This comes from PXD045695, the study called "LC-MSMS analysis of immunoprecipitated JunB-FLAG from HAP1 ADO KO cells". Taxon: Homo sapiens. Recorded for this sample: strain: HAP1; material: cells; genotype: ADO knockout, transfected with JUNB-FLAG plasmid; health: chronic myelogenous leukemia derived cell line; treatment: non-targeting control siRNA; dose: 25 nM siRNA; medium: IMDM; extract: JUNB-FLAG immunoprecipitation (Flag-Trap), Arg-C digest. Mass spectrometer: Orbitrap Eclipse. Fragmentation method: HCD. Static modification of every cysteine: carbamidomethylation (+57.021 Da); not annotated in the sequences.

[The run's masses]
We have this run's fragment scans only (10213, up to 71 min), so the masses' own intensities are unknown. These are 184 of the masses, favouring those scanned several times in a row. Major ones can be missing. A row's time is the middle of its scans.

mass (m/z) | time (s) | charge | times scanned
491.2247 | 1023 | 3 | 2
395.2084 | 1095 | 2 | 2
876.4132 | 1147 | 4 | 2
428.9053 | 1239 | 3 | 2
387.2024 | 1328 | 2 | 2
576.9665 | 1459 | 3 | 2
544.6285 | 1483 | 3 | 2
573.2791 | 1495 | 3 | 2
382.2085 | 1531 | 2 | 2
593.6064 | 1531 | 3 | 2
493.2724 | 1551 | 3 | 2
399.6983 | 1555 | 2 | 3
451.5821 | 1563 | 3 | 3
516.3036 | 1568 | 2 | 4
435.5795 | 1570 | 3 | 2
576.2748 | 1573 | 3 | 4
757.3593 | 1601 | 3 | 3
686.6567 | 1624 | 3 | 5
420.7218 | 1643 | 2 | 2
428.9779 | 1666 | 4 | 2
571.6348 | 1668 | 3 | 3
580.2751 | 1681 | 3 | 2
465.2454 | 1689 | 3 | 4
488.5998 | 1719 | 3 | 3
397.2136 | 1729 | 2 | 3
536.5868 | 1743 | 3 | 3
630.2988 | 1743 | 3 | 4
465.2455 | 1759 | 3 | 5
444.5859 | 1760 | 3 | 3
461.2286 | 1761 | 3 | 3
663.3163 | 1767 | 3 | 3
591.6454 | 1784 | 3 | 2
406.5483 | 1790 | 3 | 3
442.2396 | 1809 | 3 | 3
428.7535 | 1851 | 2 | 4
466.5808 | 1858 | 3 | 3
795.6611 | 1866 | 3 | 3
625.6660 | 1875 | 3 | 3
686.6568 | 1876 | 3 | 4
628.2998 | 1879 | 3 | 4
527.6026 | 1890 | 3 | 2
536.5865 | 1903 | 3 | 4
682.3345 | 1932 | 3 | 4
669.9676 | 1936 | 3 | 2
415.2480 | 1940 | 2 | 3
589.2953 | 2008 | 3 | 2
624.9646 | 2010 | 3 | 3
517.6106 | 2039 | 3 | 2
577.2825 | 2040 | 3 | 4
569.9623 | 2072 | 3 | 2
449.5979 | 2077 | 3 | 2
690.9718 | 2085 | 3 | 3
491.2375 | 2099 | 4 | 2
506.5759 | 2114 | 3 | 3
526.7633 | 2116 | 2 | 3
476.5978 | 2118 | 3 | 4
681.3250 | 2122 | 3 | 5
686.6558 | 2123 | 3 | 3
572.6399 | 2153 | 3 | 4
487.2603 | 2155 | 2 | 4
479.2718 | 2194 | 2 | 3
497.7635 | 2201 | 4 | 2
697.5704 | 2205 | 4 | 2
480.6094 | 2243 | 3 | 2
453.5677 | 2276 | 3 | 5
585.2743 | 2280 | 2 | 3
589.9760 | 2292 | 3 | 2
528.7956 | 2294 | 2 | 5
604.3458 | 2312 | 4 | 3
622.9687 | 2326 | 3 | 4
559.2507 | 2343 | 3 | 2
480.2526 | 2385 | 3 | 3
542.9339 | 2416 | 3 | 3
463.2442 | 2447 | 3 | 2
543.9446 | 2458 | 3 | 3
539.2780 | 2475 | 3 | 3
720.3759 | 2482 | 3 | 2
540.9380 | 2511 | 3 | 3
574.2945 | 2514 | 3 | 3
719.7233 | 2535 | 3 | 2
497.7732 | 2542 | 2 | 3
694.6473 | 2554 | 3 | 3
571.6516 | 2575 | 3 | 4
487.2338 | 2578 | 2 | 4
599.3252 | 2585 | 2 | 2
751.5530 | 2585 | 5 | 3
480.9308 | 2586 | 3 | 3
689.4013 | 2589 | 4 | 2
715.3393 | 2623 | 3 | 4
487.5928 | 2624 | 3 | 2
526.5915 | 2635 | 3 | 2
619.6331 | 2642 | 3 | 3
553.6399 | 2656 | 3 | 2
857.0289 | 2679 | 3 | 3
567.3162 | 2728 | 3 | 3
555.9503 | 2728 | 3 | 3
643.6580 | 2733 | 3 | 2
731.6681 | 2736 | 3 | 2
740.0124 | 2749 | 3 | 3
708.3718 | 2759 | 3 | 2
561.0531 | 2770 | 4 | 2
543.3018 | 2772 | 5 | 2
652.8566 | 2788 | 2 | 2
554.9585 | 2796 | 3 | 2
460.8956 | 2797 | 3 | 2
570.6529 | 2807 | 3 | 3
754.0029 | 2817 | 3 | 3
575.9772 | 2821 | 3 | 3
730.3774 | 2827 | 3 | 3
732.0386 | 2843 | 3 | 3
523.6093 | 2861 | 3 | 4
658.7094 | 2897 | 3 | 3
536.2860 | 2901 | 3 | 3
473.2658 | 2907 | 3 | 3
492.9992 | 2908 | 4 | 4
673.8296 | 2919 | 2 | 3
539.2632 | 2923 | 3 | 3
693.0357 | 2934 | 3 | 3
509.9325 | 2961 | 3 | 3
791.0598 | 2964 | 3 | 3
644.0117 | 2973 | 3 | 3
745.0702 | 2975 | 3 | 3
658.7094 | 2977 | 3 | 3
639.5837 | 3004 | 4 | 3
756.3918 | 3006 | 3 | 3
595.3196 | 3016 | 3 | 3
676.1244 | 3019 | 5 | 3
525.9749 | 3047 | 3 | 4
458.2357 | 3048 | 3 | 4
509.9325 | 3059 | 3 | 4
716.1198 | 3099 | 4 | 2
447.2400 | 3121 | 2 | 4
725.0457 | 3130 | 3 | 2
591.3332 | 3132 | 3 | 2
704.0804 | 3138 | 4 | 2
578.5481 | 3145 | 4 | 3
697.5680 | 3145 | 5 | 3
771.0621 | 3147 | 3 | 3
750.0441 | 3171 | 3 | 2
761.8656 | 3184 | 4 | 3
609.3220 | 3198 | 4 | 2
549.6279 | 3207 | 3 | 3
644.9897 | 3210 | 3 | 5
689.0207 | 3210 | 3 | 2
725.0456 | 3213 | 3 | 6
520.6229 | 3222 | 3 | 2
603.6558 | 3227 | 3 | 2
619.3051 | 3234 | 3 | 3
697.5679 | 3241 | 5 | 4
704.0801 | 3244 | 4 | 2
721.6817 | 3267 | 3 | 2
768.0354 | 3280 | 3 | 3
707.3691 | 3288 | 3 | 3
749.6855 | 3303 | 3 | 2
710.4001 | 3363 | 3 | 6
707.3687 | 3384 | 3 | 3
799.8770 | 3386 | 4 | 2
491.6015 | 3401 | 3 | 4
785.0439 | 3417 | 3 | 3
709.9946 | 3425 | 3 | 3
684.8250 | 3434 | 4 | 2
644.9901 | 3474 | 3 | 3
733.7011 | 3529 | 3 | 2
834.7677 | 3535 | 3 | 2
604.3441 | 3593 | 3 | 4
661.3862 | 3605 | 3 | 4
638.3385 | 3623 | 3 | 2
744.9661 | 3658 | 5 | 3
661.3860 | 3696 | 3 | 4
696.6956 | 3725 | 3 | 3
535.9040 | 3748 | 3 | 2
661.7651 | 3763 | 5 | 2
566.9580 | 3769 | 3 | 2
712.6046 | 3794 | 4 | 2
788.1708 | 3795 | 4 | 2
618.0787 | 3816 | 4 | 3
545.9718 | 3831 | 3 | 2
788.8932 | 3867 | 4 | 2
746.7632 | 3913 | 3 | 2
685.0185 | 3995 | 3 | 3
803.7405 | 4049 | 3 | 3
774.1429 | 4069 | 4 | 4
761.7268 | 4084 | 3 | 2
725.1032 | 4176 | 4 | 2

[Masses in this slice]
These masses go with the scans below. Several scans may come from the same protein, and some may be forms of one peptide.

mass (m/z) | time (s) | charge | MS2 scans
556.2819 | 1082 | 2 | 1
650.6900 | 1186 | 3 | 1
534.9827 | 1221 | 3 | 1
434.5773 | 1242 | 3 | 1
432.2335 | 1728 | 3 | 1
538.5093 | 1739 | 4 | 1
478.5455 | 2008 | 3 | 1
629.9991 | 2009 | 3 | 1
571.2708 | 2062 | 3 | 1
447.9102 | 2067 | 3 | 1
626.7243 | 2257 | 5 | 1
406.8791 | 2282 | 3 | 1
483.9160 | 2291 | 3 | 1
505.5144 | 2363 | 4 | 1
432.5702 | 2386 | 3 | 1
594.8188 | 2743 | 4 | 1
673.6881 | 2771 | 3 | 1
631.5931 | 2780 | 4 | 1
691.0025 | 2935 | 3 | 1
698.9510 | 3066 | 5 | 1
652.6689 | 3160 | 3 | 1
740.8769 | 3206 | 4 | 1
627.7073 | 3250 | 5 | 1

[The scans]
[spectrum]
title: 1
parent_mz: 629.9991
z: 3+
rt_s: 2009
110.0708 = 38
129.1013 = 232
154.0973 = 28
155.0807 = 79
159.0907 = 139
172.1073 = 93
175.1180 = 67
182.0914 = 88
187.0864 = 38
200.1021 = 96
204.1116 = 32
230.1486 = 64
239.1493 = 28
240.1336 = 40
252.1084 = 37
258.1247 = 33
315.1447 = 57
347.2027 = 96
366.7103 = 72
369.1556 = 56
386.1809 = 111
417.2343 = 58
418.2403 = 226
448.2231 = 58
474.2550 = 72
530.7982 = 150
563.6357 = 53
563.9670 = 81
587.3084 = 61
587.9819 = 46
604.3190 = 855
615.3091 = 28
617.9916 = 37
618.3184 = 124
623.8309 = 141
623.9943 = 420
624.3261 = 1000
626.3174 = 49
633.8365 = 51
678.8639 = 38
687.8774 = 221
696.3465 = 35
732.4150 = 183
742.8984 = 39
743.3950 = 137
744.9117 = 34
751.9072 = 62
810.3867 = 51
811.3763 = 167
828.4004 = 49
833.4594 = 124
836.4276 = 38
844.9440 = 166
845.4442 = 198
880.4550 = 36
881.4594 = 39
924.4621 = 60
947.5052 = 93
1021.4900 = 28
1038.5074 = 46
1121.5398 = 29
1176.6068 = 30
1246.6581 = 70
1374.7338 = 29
Top candidate: QAWQKADINTKWAATR, probability 0.99
Protein: Large ribosomal subunit protein eL14 (RPL14, P50914)
Marked peaks:
- 159.0907: imm W
- 172.1073: a2+
- 175.1180: y1+
- 182.0914: b2-H2O+
- 200.1021: b2+
- 230.1486: int. TK
- 258.1247: int. AW
- 315.1447: int. WQ
- 347.2027: y3+
- 366.7103: y6++
- 369.1556: b3-NH3+
- 386.1809: b3+
- 417.2343: y7++
- 418.2403: y4+
- 474.2550: y8++
- 530.7982: y9++
- 563.6357: y14+++
- 563.9670: y14+++ 13C
- 587.3084: y15+++
- 604.3190: y5+
- 615.3091: y11-NH3++
- 623.8309: y11++
- 623.9943: p-H2O+++
- 624.3261: p-NH3+++
- 633.8365: b11-H2O++
- 678.8639: y12-H2O++
- 687.8774: y12++
- 696.3465: b6-NH3+
- 732.4150: y6+
- 742.8984: y13-H2O++
- 743.3950: y13-NH3++
- 751.9072: y13++
- 810.3867: b7-H2O+
- 811.3763: b7-NH3+
- 828.4004: b7+
- 833.4594: y7+
- 836.4276: y14-NH3++
- 844.9440: y14++
- 845.4442: y14++ 13C
- 880.4550: y15++
- 924.4621: b8-NH3+
- 947.5052: y8+
- 1038.5074: b9-NH3+
- 1246.6581: y11+
- 1374.7338: y12+

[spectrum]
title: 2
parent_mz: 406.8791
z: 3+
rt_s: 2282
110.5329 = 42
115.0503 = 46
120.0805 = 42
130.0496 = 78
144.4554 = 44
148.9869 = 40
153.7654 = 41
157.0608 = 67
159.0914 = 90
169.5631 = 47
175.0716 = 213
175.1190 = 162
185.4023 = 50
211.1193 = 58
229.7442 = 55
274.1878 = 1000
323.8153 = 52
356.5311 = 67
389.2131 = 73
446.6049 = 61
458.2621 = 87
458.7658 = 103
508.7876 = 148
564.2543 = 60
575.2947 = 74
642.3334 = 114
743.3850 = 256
Top candidate: DSTARIWDVR, probability 0.99
Protein: Pleiotropic regulator 1 (PLRG1, O43660)
Marked peaks:
- 159.0914: imm W
- 175.0716: a2+
- 175.1190: y1+
- 274.1878: y2+
- 389.2131: y3+
- 458.2621: y7++
- 508.7876: y8++
- 575.2947: y4+

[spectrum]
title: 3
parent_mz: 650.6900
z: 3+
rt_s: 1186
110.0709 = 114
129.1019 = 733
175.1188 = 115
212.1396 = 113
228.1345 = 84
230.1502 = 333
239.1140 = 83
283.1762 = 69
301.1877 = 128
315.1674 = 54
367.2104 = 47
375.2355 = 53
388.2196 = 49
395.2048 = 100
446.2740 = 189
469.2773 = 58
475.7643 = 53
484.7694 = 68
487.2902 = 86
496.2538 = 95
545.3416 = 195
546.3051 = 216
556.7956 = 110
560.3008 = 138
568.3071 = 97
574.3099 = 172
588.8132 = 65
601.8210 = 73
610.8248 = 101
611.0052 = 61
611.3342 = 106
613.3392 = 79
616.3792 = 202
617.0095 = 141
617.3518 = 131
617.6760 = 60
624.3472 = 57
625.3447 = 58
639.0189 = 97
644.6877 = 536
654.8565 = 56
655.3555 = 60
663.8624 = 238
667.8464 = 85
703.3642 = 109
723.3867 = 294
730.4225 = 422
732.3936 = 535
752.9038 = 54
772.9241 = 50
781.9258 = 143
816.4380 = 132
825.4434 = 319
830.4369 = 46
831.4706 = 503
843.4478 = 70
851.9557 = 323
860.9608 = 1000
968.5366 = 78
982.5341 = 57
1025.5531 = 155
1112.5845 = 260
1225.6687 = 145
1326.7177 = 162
Top candidate: TKASVHTLSGHTNAVATVR, probability 0.99
Protein: Pleiotropic regulator 1 (PLRG1, O43660)
Marked peaks:
- 110.0709: imm H
- 175.1188: y1+
- 212.1396: b2-H2O+
- 230.1502: b2+
- 239.1140: int. HT
- 283.1762: b3-H2O+
- 301.1877: b3+
- 375.2355: y3+
- 388.2196: b4+
- 395.2048: int. ASVH
- 446.2740: y4+
- 469.2773: b5-H2O+
- 475.7643: y9-H2O++
- 484.7694: y9++
- 487.2902: b5+
- 545.3416: y5+
- 556.7956: y11++
- 560.3008: b11++
- 574.3099: y17+++
- 601.8210: b12-H2O++
- 610.8248: b12++
- 613.3392: y12++
- 616.3792: y6+
- 617.0095: y18+++
- 624.3472: b6+
- 644.6877: p-H2O+++
- 654.8565: y13-H2O++
- 655.3555: y13-H2O++ 13C
- 663.8624: y13++
- 667.8464: b13++
- 703.3642: b14++
- 723.3867: y14-H2O++
- 730.4225: y7+
- 732.3936: y14++
- 752.9038: b15++
- 772.9241: y15-H2O++
- 781.9258: y15++
- 816.4380: y16-H2O++
- 825.4434: y16++
- 830.4369: b17-NH3++
- 831.4706: y8+
- 851.9557: y17-H2O++
- 860.9608: y17++
- 968.5366: y9+
- 982.5341: b10+
- 1025.5531: y10+
- 1112.5845: y11+
- 1225.6687: y12+
- 1326.7177: y13+

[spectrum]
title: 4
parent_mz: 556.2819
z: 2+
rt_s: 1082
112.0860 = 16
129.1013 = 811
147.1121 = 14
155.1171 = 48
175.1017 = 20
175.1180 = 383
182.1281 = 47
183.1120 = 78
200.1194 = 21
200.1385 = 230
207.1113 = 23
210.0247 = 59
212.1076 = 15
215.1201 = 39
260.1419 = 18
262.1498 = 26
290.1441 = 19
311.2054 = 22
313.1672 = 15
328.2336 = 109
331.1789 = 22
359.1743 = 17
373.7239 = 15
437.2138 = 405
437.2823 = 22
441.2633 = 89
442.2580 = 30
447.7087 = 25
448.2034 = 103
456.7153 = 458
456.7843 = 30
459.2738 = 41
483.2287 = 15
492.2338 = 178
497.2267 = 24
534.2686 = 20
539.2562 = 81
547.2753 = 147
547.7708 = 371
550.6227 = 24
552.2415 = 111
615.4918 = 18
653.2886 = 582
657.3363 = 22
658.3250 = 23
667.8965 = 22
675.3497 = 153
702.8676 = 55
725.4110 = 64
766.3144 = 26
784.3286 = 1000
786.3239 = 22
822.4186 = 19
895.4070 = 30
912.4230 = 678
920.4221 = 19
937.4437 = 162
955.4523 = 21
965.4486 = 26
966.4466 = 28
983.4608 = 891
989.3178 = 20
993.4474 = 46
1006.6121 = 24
Top candidate: KAKMTDFDR, probability 0.99
Protein: Large ribosomal subunit protein eL14 (RPL14, P50914)
Marked peaks:
- 112.0860: imm R-NH3
- 175.1180: y1+
- 182.1281: b2-H2O+
- 183.1120: b2-NH3+
- 200.1385: b2+
- 260.1419: int. KM
- 290.1441: y2+
- 311.2054: b3-NH3+
- 328.2336: b3+
- 331.1789: int. AKM
- 437.2138: y3+
- 441.2633: b4-H2O+
- 447.7087: y7-H2O++
- 448.2034: y7-NH3++
- 456.7153: y7++
- 459.2738: b4+
- 483.2287: y8-H2O++
- 492.2338: y8++
- 547.2753: p-H2O++
- 547.7708: p-NH3++
- 552.2415: y4+
- 653.2886: y5+
- 657.3363: b6-H2O+
- 658.3250: b6-NH3+
- 675.3497: b6+
- 766.3144: y6-H2O+
- 784.3286: y6+
- 822.4186: b7+
- 912.4230: y7+
- 920.4221: b8-NH3+
- 937.4437: b8+
- 965.4486: y8-H2O+
- 966.4466: y8-H2O+ 13C
- 983.4608: y8+

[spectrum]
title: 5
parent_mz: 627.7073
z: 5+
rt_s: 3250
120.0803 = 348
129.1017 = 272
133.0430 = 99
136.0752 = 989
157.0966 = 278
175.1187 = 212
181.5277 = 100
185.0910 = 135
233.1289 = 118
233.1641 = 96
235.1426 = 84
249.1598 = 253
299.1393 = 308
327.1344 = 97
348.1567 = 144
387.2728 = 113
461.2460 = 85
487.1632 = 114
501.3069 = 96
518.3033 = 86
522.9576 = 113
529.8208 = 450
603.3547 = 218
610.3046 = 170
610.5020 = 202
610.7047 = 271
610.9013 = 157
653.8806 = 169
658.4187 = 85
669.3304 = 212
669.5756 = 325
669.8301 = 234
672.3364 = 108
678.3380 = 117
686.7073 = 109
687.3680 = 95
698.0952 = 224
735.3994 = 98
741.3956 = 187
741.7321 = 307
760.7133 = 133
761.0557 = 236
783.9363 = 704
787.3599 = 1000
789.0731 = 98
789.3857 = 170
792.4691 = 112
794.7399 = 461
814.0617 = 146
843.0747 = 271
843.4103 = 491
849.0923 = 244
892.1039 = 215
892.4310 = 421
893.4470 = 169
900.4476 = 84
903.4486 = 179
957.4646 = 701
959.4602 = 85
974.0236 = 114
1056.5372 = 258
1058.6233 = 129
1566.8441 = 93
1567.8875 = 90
Top candidate: SPYLFSCGEDKQVKCWDLEYNKVIR, probability 0.90
Protein: Pleiotropic regulator 1 (PLRG1, O43660)
Marked peaks:
- 120.0803: imm F
- 133.0430: imm C(cam)
- 136.0752: imm Y
- 157.0966: a2+
- 175.1187: y1+
- 185.0910: b2+
- 348.1567: b3+
- 387.2728: y3+
- 461.2460: b4+
- 610.3046: y24^5
- 610.5020: y24^5 13C
- 610.7047: y24^5 13C2
- 610.9013: y24^5 13C3
- 760.7133: y18+++
- 792.4691: y6+
- 814.0617: y19+++
- 843.0747: y20+++
- 843.4103: y20+++ 13C
- 892.1039: y21+++
- 892.4310: y21+++ 13C

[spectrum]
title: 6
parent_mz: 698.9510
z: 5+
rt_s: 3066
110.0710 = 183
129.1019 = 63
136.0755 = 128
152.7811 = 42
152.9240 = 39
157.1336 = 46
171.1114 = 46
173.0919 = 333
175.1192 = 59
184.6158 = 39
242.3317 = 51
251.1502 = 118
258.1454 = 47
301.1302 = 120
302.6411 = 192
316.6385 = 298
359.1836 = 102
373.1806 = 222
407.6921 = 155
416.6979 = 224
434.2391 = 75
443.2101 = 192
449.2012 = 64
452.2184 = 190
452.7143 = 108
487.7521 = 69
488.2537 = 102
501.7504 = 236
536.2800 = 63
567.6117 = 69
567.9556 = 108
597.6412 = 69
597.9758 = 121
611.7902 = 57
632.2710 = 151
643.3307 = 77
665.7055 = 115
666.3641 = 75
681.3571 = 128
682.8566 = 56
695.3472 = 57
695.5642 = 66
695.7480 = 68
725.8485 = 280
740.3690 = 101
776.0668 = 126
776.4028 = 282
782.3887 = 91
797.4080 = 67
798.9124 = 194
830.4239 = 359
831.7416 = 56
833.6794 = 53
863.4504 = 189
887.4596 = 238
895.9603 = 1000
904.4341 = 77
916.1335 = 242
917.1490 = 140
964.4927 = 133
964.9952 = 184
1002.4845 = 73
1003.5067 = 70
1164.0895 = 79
Top candidate: HYHGHLSAVYGLDLHPTIDVLVTCSRDSTAR, probability 0.99
Protein: Pleiotropic regulator 1 (PLRG1, O43660)
Marked peaks:
- 110.0710: imm H
- 136.0755: imm Y
- 171.1114: int. AV
- 173.0919: int. TA
- 175.1192: y1+
- 251.1502: int. HL
- 258.1454: int. SAV
- 301.1302: b2+
- 316.6385: b5++
- 373.1806: b6++
- 407.6921: b7-H2O++
- 416.6979: b7++
- 434.2391: y4+
- 443.2101: b8-H2O++
- 449.2012: int. YGLD
- 452.2184: b8++
- 501.7504: b9++
- 567.6117: b15+++
- 597.6412: y16+++
- 597.9758: y16+++ 13C
- 611.7902: b11++
- 632.2710: b5+
- 643.3307: y17+++
- 682.8566: y12++
- 695.3472: p-H2O^5
- 725.8485: b13++
- 740.3690: y13++
- 776.0668: y21+++
- 776.4028: y21+++ 13C
- 782.3887: b14++
- 830.4239: y22+++
- 863.4504: y23+++
- 895.9603: y16++
- 916.1335: y25+++
- 964.4927: y17++
- 964.9952: y17++ 13C
- 1002.4845: b9+

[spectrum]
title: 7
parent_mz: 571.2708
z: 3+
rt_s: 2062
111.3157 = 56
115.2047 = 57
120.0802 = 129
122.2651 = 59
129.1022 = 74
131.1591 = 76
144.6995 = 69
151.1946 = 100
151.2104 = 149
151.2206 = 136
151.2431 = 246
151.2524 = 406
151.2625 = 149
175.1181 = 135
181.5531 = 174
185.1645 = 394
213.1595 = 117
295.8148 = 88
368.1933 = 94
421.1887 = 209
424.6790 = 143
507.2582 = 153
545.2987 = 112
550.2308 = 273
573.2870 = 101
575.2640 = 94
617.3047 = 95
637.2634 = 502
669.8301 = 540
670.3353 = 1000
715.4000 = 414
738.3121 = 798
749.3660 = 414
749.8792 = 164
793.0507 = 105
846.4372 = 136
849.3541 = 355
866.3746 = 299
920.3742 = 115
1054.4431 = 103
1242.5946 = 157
Top candidate: SSKEILGMQTSEMDR, probability 0.99
Protein: Sickle tail protein homolog (KIAA1217, Q5T5P2)
Marked peaks:
- 175.1181: y1+
- 421.1887: y3+
- 424.6790: y7-H2O++
- 545.2987: b5+
- 550.2308: y4+
- 573.2870: b11-NH3++
- 575.2640: y10-H2O++
- 637.2634: y5+
- 715.4000: b7+
- 738.3121: y6+
- 846.4372: b8+
- 849.3541: y7-NH3+
- 866.3746: y7+
- 1054.4431: y9+

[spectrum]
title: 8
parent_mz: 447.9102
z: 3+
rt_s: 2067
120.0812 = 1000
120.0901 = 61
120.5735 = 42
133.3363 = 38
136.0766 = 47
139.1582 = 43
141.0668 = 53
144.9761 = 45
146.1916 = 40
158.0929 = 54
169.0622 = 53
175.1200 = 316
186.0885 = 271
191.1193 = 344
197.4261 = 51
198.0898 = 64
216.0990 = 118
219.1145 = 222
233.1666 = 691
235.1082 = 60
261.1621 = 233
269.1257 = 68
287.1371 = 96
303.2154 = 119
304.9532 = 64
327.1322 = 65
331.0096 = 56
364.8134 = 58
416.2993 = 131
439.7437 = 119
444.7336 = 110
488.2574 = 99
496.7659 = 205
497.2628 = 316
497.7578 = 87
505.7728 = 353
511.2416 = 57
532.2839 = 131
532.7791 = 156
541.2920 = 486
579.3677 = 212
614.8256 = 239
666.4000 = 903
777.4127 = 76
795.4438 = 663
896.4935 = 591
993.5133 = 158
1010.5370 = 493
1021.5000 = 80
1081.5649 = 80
Top candidate: IFANTESYLKR, probability 0.99
Protein: Nuclear cap-binding protein subunit 1 (NCBP1, Q09161)
Marked peaks:
- 120.0812: imm F
- 136.0766: imm Y
- 158.0929: y1-NH3+
- 175.1200: y1+
- 186.0885: int. AN
- 191.1193: int. FA-CO
- 198.0898: int. NT-H2O
- 216.0990: int. NT
- 219.1145: int. FA
- 233.1666: a2+
- 261.1621: b2+
- 269.1257: int. ANT-H2O
- 287.1371: int. ANT
- 303.2154: y2+
- 416.2993: y3+
- 439.7437: y7-H2O++
- 496.7659: y8-H2O++
- 497.2628: y8-NH3++
- 505.7728: y8++
- 532.2839: y9-H2O++
- 532.7791: y9-NH3++
- 541.2920: y9++
- 579.3677: y4+
- 614.8256: y10++
- 666.4000: y5+
- 795.4438: y6+
- 896.4935: y7+
- 993.5133: y8-NH3+
- 1010.5370: y8+
- 1021.5000: b9-H2O+
- 1081.5649: y9+

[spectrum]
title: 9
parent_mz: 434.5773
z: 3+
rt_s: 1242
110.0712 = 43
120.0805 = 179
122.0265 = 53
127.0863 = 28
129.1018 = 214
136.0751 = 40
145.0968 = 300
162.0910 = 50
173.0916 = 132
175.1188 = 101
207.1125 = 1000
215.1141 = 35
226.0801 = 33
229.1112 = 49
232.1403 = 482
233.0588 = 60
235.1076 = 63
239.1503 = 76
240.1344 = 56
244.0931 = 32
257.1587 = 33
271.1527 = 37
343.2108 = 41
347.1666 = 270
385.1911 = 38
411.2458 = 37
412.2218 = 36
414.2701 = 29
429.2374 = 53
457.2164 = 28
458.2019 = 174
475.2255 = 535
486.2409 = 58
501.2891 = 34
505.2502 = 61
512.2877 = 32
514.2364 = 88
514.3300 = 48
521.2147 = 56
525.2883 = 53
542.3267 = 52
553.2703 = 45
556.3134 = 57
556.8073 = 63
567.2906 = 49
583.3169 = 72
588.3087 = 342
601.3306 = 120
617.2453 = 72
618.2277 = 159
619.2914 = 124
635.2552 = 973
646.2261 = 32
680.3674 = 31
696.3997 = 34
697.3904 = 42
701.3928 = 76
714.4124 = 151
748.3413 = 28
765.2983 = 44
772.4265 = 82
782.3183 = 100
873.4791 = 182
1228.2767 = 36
Top candidate: TAQKTALLQDGR, probability 0.99
Protein: Protein DPCD (DPCD, Q9BVM2)
Marked peaks:
- 145.0968: a2+
- 173.0916: b2+
- 175.1188: y1+
- 215.1141: y2-NH3+
- 229.1112: y4-H2O++
- 232.1403: y2+
- 244.0931: int. QD
- 257.1587: int. QK
- 347.1666: y3+
- 412.2218: b4-NH3+
- 414.2701: int. KTAL
- 457.2164: y4-H2O+
- 458.2019: y4-NH3+
- 475.2255: y4+
- 501.2891: y9++
- 556.3134: y10-H2O++
- 556.8073: y10-NH3++
- 583.3169: b6-H2O+
- 588.3087: y5+
- 601.3306: b6+
- 696.3997: b7-H2O+
- 697.3904: b7-NH3+
- 701.3928: y6+
- 714.4124: b7+
- 772.4265: y7+
- 873.4791: y8+

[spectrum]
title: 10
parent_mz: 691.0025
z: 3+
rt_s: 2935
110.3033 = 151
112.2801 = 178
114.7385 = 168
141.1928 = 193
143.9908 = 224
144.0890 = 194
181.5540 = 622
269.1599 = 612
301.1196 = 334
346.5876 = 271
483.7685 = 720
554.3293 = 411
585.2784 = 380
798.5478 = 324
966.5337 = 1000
Top candidate: GSSSQGPSQTSTPTDVTAIHL, probability 0.60
Protein: G1/S-specific cyclin-D3 (CCND3, P30281), if the peptide is right
Marked peaks:
- 269.1599: y2+
- 301.1196: b4-H2O+
- 483.7685: y9++
- 554.3293: y5+
- 966.5337: y9+

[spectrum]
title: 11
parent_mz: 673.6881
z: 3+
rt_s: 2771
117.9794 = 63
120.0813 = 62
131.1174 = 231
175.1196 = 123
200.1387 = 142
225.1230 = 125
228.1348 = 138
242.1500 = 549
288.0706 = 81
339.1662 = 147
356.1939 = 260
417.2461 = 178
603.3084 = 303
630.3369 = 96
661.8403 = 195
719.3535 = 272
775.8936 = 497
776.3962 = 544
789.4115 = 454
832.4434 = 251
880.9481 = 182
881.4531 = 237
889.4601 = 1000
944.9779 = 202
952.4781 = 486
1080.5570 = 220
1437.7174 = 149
Top candidate: LQNIIDNQKYSVADIER, probability 0.99
Protein: Kinetochore protein NDC80 homolog (NDC80, O14777)
Marked peaks:
- 175.1196: y1+
- 200.1387: int. NI-CO
- 225.1230: b2-NH3+
- 228.1348: int. NI
- 242.1500: b2+
- 339.1662: b3-NH3+
- 356.1939: b3+
- 417.2461: y3+
- 603.3084: y5+
- 661.8403: y11++
- 719.3535: y12++
- 775.8936: y13++
- 776.3962: y13++ 13C
- 789.4115: y7+
- 832.4434: y14++
- 880.9481: y15-NH3++
- 881.4531: y15-NH3++ 13C
- 889.4601: y15++
- 944.9779: y16-NH3++
- 952.4781: y8+

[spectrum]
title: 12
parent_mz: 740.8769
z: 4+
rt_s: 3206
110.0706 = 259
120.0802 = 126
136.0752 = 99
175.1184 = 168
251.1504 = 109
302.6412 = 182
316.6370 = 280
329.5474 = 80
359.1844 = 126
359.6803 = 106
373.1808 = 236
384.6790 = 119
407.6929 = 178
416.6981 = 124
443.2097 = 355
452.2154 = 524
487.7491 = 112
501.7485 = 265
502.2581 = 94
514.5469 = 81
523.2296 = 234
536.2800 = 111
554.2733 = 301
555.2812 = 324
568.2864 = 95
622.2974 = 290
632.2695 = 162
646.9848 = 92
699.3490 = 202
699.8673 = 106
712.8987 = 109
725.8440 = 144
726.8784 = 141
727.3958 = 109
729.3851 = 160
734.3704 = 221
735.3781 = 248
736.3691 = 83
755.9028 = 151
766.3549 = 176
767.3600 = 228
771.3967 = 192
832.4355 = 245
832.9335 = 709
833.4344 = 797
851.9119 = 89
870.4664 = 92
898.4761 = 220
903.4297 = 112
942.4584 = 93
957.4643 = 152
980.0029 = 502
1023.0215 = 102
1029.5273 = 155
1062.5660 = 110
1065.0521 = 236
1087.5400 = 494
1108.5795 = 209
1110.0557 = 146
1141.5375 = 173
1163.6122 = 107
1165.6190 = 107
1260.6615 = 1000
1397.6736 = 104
Relative to scan 6, the neutral mass is about 530.24 Da lighter. Shared peaks include that scan's b5+, b5++, b6++, b7++, b8++, b9++, b13++ and y1+.
Top candidate: HYHGHLSAVYGLDLHPTIDVLVTCSR, probability 0.99
Protein: Pleiotropic regulator 1 (PLRG1, O43660)
Marked peaks:
- 110.0706: imm H
- 136.0752: imm Y
- 175.1184: y1+
- 251.1504: int. HL
- 302.6412: y5-H2O++
- 316.6370: b5++
- 359.1844: y6-H2O++
- 359.6803: y6-NH3++
- 373.1808: b6++
- 407.6929: b7-H2O++
- 416.6981: b7++
- 443.2097: b8-H2O++
- 452.2154: b8++
- 501.7485: b9++
- 523.2296: y4+
- 622.2974: y5+
- 632.2695: b5+
- 725.8440: b13++
- 735.3781: y6+
- 736.3691: p-H2O++++
- 755.9028: y13++
- 898.4761: y16++
- 903.4297: b8+
- 980.0029: y17++
- 1029.5273: y18++
- 1062.5660: y9+
- 1065.0521: y19++
- 1108.5795: y20++
- 1163.6122: y10+
- 1260.6615: y11+

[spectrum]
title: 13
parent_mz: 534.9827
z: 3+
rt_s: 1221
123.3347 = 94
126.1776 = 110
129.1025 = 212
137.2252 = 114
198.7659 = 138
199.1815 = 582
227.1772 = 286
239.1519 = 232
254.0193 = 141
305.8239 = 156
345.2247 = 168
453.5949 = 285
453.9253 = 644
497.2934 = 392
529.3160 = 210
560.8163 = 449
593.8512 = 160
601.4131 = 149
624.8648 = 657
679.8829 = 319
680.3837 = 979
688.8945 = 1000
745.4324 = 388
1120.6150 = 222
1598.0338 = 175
Top candidate: LLQKFNEEKKGIR, probability 0.99
Protein: Protein zwilch homolog (ZWILCH, Q9H900)
Marked peaks:
- 199.1815: a2+
- 227.1772: b2+
- 345.2247: y3+
- 497.2934: y12+++
- 529.3160: p-NH3+++
- 560.8163: y9++
- 601.4131: y5+
- 624.8648: y10++
- 679.8829: y11-H2O++
- 680.3837: y11-NH3++
- 688.8945: y11++
- 745.4324: y12++
- 1120.6150: y9+

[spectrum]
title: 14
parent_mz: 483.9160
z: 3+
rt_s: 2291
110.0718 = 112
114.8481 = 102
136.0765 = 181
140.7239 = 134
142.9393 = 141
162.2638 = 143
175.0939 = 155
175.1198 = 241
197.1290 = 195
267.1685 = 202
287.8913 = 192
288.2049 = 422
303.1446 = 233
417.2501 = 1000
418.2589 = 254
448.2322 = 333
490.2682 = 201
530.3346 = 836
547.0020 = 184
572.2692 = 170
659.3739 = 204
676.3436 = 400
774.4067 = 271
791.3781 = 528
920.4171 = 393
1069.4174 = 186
Top candidate: YRQLDDEIELR, probability 0.99
Protein: Centrosome and spindle pole-associated protein 1 (CSPP1, Q1MSJ5)
Marked peaks:
- 136.0765: imm Y
- 175.1198: y1+
- 288.2049: y2+
- 303.1446: b2-NH3+
- 417.2501: y3+
- 448.2322: b3+
- 530.3346: y4+
- 659.3739: y5+
- 676.3436: b5+
- 774.4067: y6+
- 791.3781: b6+
- 920.4171: b7+

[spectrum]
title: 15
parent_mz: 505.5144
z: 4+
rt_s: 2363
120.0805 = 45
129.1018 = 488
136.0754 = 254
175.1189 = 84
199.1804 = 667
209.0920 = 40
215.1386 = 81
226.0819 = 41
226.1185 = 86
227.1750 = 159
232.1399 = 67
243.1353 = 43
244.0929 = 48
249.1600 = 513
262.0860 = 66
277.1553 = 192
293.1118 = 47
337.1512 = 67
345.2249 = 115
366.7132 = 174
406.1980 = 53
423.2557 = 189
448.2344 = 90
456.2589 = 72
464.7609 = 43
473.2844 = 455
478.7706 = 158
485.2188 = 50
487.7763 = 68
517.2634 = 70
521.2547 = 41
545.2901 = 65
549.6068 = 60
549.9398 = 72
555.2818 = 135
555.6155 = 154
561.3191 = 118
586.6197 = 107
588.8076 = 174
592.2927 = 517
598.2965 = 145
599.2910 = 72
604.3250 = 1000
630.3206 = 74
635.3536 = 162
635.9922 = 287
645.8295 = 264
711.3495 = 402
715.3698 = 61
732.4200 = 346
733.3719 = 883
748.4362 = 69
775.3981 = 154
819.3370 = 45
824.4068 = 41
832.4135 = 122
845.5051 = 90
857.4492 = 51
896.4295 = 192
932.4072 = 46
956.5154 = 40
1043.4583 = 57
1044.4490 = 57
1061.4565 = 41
Top candidate: LLENKMNSDEIKMQLGR, probability 0.99
Protein: Large subunit GTPase 1 homolog (LSG1, Q9H089)
Marked peaks:
- 175.1189: y1+
- 199.1804: a2+
- 215.1386: int. LE-CO
- 226.0819: int. EN-H2O
- 227.1750: b2+
- 232.1399: y2+
- 243.1353: int. LE
- 244.0929: int. EN
- 345.2249: y3+
- 366.7132: y6++
- 423.2557: y7++
- 456.2589: y4-NH3+
- 473.2844: y4+
- 478.7706: y8-H2O++
- 487.7763: y8++
- 517.2634: y13+++
- 545.2901: y9++
- 555.2818: y14+++
- 555.6155: y14+++ 13C
- 588.8076: y10++
- 598.2965: y15+++
- 604.3250: y5+
- 635.9922: y16+++
- 645.8295: y11++
- 711.3495: y12++
- 732.4200: y6+
- 775.3981: y13++
- 832.4135: y14++
- 845.5051: y7+
Likely co-fragmented peptide: KREELSNVLAAMR [z=3] - y4+ 448.2344, y5+ 561.3191, b7+ 857.4492, b8+ 956.5154

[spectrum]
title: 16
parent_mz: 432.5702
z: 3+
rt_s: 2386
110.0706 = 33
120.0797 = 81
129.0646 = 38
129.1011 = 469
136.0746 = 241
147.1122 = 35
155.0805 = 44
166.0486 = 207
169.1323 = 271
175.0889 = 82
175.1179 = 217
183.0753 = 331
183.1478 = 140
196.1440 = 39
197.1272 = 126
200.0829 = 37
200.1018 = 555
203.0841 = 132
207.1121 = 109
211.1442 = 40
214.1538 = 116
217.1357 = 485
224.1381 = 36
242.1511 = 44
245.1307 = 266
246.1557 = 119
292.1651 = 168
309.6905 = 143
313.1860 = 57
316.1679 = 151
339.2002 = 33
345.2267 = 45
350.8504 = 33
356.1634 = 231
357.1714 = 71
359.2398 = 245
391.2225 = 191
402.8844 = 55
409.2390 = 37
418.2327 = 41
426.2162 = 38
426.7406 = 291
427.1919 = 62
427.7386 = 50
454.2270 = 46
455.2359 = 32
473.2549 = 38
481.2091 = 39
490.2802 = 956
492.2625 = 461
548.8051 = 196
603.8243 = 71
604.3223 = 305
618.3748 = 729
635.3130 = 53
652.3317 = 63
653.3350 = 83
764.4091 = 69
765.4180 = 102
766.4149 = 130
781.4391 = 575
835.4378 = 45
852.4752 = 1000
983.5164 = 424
Top candidate: AQIMAYKMLAR, probability 0.99
Protein: SWI/SNF-related matrix-associated actin-dependent regulator of chromatin subfamily A member 4 (SMARCA4, P51532)
Marked peaks:
- 136.0746: imm Y
- 175.0889: int. MA-CO
- 175.1179: y1+
- 183.0753: b2-NH3+
- 200.1018: b2+
- 203.0841: int. MA
- 214.1538: int. QI-CO
- 217.1357: int. IM-CO
- 242.1511: int. QI
- 245.1307: int. IM
- 246.1557: y2+
- 292.1651: int. YK
- 309.6905: y5++
- 313.1860: b3+
- 316.1679: int. IMA
- 359.2398: y3+
- 391.2225: y6++
- 426.2162: b4-H2O+
- 426.7406: y7++
- 473.2549: y4-NH3+
- 490.2802: y4+
- 492.2625: y8++
- 548.8051: y9++
- 604.3223: y10-NH3++
- 618.3748: y5+
- 764.4091: y6-NH3+
- 781.4391: y6+
- 852.4752: y7+
- 983.5164: y8+

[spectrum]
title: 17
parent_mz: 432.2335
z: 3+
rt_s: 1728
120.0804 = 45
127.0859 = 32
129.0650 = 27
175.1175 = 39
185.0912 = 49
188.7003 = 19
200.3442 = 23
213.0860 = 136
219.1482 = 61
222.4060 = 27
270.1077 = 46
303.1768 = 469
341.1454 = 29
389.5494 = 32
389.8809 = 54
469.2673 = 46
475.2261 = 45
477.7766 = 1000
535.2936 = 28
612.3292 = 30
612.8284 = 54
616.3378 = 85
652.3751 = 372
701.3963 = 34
Top candidate: AGPDPRLLGDQR, probability 0.99
Protein: G1/S-specific cyclin-D3 (CCND3, P30281)
Marked peaks:
- 129.0650: b2+
- 175.1175: y1+
- 185.0912: int. PD-CO
- 213.0860: int. PD
- 270.1077: int. GPD
- 303.1768: y2+
- 341.1454: b4+
- 389.5494: y10+++
- 469.2673: y8-NH3++
- 475.2261: y4+
- 477.7766: y8++
- 535.2936: y9++
- 612.3292: y11++
- 652.3751: int. PRLLGD
- 701.3963: y6+

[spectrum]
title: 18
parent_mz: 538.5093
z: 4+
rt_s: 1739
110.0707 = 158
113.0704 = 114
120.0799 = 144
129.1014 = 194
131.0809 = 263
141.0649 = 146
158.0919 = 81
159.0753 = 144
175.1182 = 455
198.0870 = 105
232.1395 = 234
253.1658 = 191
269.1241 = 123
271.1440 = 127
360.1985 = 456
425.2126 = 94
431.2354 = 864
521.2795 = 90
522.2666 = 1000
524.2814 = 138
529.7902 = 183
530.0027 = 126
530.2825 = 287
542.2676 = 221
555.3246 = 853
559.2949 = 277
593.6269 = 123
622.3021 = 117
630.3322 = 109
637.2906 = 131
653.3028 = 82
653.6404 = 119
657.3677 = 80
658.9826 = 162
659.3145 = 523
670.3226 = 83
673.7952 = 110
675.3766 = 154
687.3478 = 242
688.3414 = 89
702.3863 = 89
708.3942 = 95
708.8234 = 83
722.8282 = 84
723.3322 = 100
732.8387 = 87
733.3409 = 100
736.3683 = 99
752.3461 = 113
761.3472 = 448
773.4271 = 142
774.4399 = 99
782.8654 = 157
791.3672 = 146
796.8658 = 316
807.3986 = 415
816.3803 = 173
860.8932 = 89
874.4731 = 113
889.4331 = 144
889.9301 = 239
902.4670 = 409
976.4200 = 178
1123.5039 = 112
Top candidate: unassigned

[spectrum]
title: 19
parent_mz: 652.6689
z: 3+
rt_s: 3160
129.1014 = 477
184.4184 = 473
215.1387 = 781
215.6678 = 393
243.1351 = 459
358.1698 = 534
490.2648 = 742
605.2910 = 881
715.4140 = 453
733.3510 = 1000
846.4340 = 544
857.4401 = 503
Top candidate: ELLDEKGPEVLQDSLDR, probability 0.90
Protein: NBPF family member NBPF1 (NBPF1, Q3BBV0) (or a close relative)
Marked peaks:
- 215.1387: a2+
- 243.1351: b2+
- 358.1698: y6-H2O++
- 490.2648: y4+
- 605.2910: y5+
- 733.3510: y6+
- 846.4340: y7+
- 857.4401: y15++

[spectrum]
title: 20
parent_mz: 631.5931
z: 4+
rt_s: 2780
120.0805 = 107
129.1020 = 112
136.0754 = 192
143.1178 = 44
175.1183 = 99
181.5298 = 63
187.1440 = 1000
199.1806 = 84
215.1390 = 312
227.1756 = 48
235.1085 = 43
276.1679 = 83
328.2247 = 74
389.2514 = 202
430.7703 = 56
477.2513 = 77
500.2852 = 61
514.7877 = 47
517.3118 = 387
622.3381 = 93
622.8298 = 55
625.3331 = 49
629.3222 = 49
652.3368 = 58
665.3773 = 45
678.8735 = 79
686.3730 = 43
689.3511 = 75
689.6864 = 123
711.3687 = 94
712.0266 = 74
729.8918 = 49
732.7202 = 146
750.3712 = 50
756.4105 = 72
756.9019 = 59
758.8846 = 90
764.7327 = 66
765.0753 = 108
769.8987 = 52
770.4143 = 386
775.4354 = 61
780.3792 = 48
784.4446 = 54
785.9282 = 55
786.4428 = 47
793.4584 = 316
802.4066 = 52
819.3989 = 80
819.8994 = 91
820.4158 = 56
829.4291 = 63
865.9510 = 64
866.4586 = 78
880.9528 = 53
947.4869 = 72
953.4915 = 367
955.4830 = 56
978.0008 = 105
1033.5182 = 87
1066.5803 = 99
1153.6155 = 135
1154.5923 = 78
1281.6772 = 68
Top candidate: TLLLQGHHDKVQSLCYLQLTR, probability 0.99
Protein: WD repeat and FYVE domain-containing protein 1 (WDFY1, Q8IWB7)
Marked peaks:
- 136.0754: imm Y
- 175.1183: y1+
- 187.1440: a2+
- 199.1806: int. LL-CO
- 215.1390: b2+
- 227.1756: int. LL
- 276.1679: y2+
- 328.2247: b3+
- 389.2514: y3+
- 477.2513: y7++
- 500.2852: y4-NH3+
- 517.3118: y4+
- 652.3368: y16+++
- 732.7202: y18+++
- 770.4143: y19+++
- 793.4584: y6+
- 865.9510: b15++
- 866.4586: b15++ 13C
- 880.9528: y14++
- 947.4869: b16++
- 953.4915: y7+
- 978.0008: y16++
- 1033.5182: y17-NH3++
- 1066.5803: y8+
- 1153.6155: y9+
- 1281.6772: y10+

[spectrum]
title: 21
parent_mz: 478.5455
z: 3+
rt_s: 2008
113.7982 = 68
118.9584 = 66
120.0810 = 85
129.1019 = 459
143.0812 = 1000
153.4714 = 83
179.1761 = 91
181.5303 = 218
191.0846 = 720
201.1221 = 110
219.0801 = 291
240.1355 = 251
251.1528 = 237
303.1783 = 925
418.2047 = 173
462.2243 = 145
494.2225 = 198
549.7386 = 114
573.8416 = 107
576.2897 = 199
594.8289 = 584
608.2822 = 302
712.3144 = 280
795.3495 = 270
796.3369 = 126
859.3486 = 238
Top candidate: SMVEKM(ox)MYDQR, probability 0.90 / SMVEKMM(ox)YDQR, probability 0.05
The site of the modification is ambiguous.
Protein: Nuclear migration protein nudC (NUDC, Q9Y266)
Marked peaks for the first candidate:
- 191.0846: a2+
- 219.0801: b2+
- 303.1783: y2+
- 418.2047: y3+
- 462.2243: y7-CH4SO++
- 494.2225: y7++
- 549.7386: y8-H2O++
- 608.2822: y9++
- 712.3144: y5+
- 795.3495: y6-CH4SO+
- 859.3486: y6+

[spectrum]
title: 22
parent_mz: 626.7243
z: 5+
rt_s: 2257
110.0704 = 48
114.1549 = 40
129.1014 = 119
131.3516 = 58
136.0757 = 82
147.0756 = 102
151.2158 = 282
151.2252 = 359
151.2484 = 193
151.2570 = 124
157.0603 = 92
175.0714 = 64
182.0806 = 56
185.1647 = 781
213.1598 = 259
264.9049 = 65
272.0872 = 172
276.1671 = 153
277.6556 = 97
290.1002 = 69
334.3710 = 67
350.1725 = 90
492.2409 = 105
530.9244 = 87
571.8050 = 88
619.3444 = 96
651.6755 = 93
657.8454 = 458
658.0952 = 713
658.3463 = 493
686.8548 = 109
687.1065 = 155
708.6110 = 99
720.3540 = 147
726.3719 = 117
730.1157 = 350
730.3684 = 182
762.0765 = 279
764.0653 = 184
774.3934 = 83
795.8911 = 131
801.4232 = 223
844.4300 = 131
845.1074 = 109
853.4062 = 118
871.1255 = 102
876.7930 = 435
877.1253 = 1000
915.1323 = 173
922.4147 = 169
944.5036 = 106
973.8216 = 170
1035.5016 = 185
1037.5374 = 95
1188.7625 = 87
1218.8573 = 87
Top candidate: LVSSDPEINTKKINPENSKLSDLDSETR, probability 0.90
Protein: Nuclear migration protein nudC (NUDC, Q9Y266)
Marked peaks:
- 185.1647: a2+
- 213.1598: b2+
- 272.0872: int. SSD-H2O
- 276.1671: y2+
- 290.1002: int. SSD
- 492.2409: y4+
- 530.9244: y14+++
- 720.3540: y6+
- 795.8911: y14++
- 801.4232: y21+++
- 844.4300: y22+++
- 876.7930: y23+++
- 877.1253: y23+++ 13C
- 915.1323: y24+++
- 922.4147: y8+
- 1035.5016: y9+
- 1037.5374: y18++

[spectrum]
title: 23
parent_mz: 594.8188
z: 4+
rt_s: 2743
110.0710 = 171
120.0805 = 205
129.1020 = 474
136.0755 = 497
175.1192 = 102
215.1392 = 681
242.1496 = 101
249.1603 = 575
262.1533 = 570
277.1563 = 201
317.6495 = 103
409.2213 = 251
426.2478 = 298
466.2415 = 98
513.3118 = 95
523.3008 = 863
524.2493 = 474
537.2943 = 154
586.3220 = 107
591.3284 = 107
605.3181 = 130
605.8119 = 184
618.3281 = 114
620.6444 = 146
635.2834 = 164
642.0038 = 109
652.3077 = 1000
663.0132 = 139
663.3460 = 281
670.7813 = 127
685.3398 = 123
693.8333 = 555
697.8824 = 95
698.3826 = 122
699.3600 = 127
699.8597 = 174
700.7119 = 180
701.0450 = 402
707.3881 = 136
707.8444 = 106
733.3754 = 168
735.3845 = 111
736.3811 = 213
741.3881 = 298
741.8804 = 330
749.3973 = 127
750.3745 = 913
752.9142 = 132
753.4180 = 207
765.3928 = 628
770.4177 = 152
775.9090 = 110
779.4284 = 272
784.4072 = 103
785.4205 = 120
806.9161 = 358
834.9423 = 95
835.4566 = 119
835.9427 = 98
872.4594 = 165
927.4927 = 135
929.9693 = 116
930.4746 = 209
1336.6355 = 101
Top candidate: YILKDYVSGKLLYCHPPPGR, probability 0.99
Protein: Large subunit GTPase 1 homolog (LSG1, Q9H089)
Marked peaks:
- 110.0710: imm H
- 136.0755: imm Y
- 175.1192: y1+
- 249.1603: a2+
- 262.1533: y5++
- 277.1563: b2+
- 409.2213: y4-NH3+
- 426.2478: y4+
- 523.3008: y5+
- 605.3181: y10++
- 663.0132: y17+++
- 663.3460: y17+++ 13C
- 697.8824: y12++
- 698.3826: y12++ 13C
- 700.7119: y18+++
- 701.0450: y18+++ 13C
- 741.3881: y13++
- 770.4177: b13-NH3++
- 872.4594: y15++
- 927.4927: b15++
- 929.9693: y16++
- 930.4746: y16++ 13C

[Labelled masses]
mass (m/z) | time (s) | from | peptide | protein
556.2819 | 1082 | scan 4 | KAKMTDFDR | RPL14
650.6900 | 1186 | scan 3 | TKASVHTLSGHTNAVATVR | PLRG1
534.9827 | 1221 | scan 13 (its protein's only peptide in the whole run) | LLQKFNEEKKGIR | ZWILCH (rests on one peptide)
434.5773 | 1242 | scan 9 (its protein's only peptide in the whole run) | TAQKTALLQDGR | DPCD (rests on one peptide)
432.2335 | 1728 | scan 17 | AGPDPRLLGDQR | CCND3
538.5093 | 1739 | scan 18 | unlabelled | -
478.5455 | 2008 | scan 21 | SMVEKM(ox)MYDQR (site uncertain) | NUDC
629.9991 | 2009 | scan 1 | QAWQKADINTKWAATR | RPL14
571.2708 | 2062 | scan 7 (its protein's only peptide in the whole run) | SSKEILGMQTSEMDR | KIAA1217 (rests on one peptide)
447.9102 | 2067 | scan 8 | IFANTESYLKR | NCBP1
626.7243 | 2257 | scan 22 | LVSSDPEINTKKINPENSKLSDLDSETR | NUDC
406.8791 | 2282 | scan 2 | DSTARIWDVR | PLRG1
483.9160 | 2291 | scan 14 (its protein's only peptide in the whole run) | YRQLDDEIELR | CSPP1 (rests on one peptide)
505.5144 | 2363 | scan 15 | LLENKMNSDEIKMQLGR | LSG1
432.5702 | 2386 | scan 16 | AQIMAYKMLAR | SMARCA4
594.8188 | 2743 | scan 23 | YILKDYVSGKLLYCHPPPGR | LSG1
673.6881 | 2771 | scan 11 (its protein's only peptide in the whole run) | LQNIIDNQKYSVADIER | NDC80 (rests on one peptide)
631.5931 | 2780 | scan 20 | TLLLQGHHDKVQSLCYLQLTR | WDFY1
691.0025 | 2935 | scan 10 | GSSSQGPSQTSTPTDVTAIHL (uncertain) | CCND3, if the peptide is right
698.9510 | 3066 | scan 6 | HYHGHLSAVYGLDLHPTIDVLVTCSRDSTAR | PLRG1
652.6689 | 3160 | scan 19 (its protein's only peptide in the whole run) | ELLDEKGPEVLQDSLDR | NBPF1 (or a close relative) (rests on one peptide)
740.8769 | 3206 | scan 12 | HYHGHLSAVYGLDLHPTIDVLVTCSR | PLRG1
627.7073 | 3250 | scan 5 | SPYLFSCGEDKQVKCWDLEYNKVIR | PLRG1

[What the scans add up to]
- Scans 1 and 4: 2 peptides of Large ribosomal subunit protein eL14 (RPL14, P50914). These scans cover residues 75-90 and 101-109 of its 215 residues.
- Scans 2, 3, 5, 6 and 12: 5 peptides of Pleiotropic regulator 1 (PLRG1, O43660). These scans cover residues 258-337 of its 514 residues.
- Scans 15 and 23: 2 peptides of Large subunit GTPase 1 homolog (LSG1, Q9H089). These scans cover residues 534-553 and 565-581 of its 658 residues.
- Scans 21 and 22: 2 peptides of Nuclear migration protein nudC (NUDC, Q9Y266). These scans cover residues 257-295 of its 331 residues.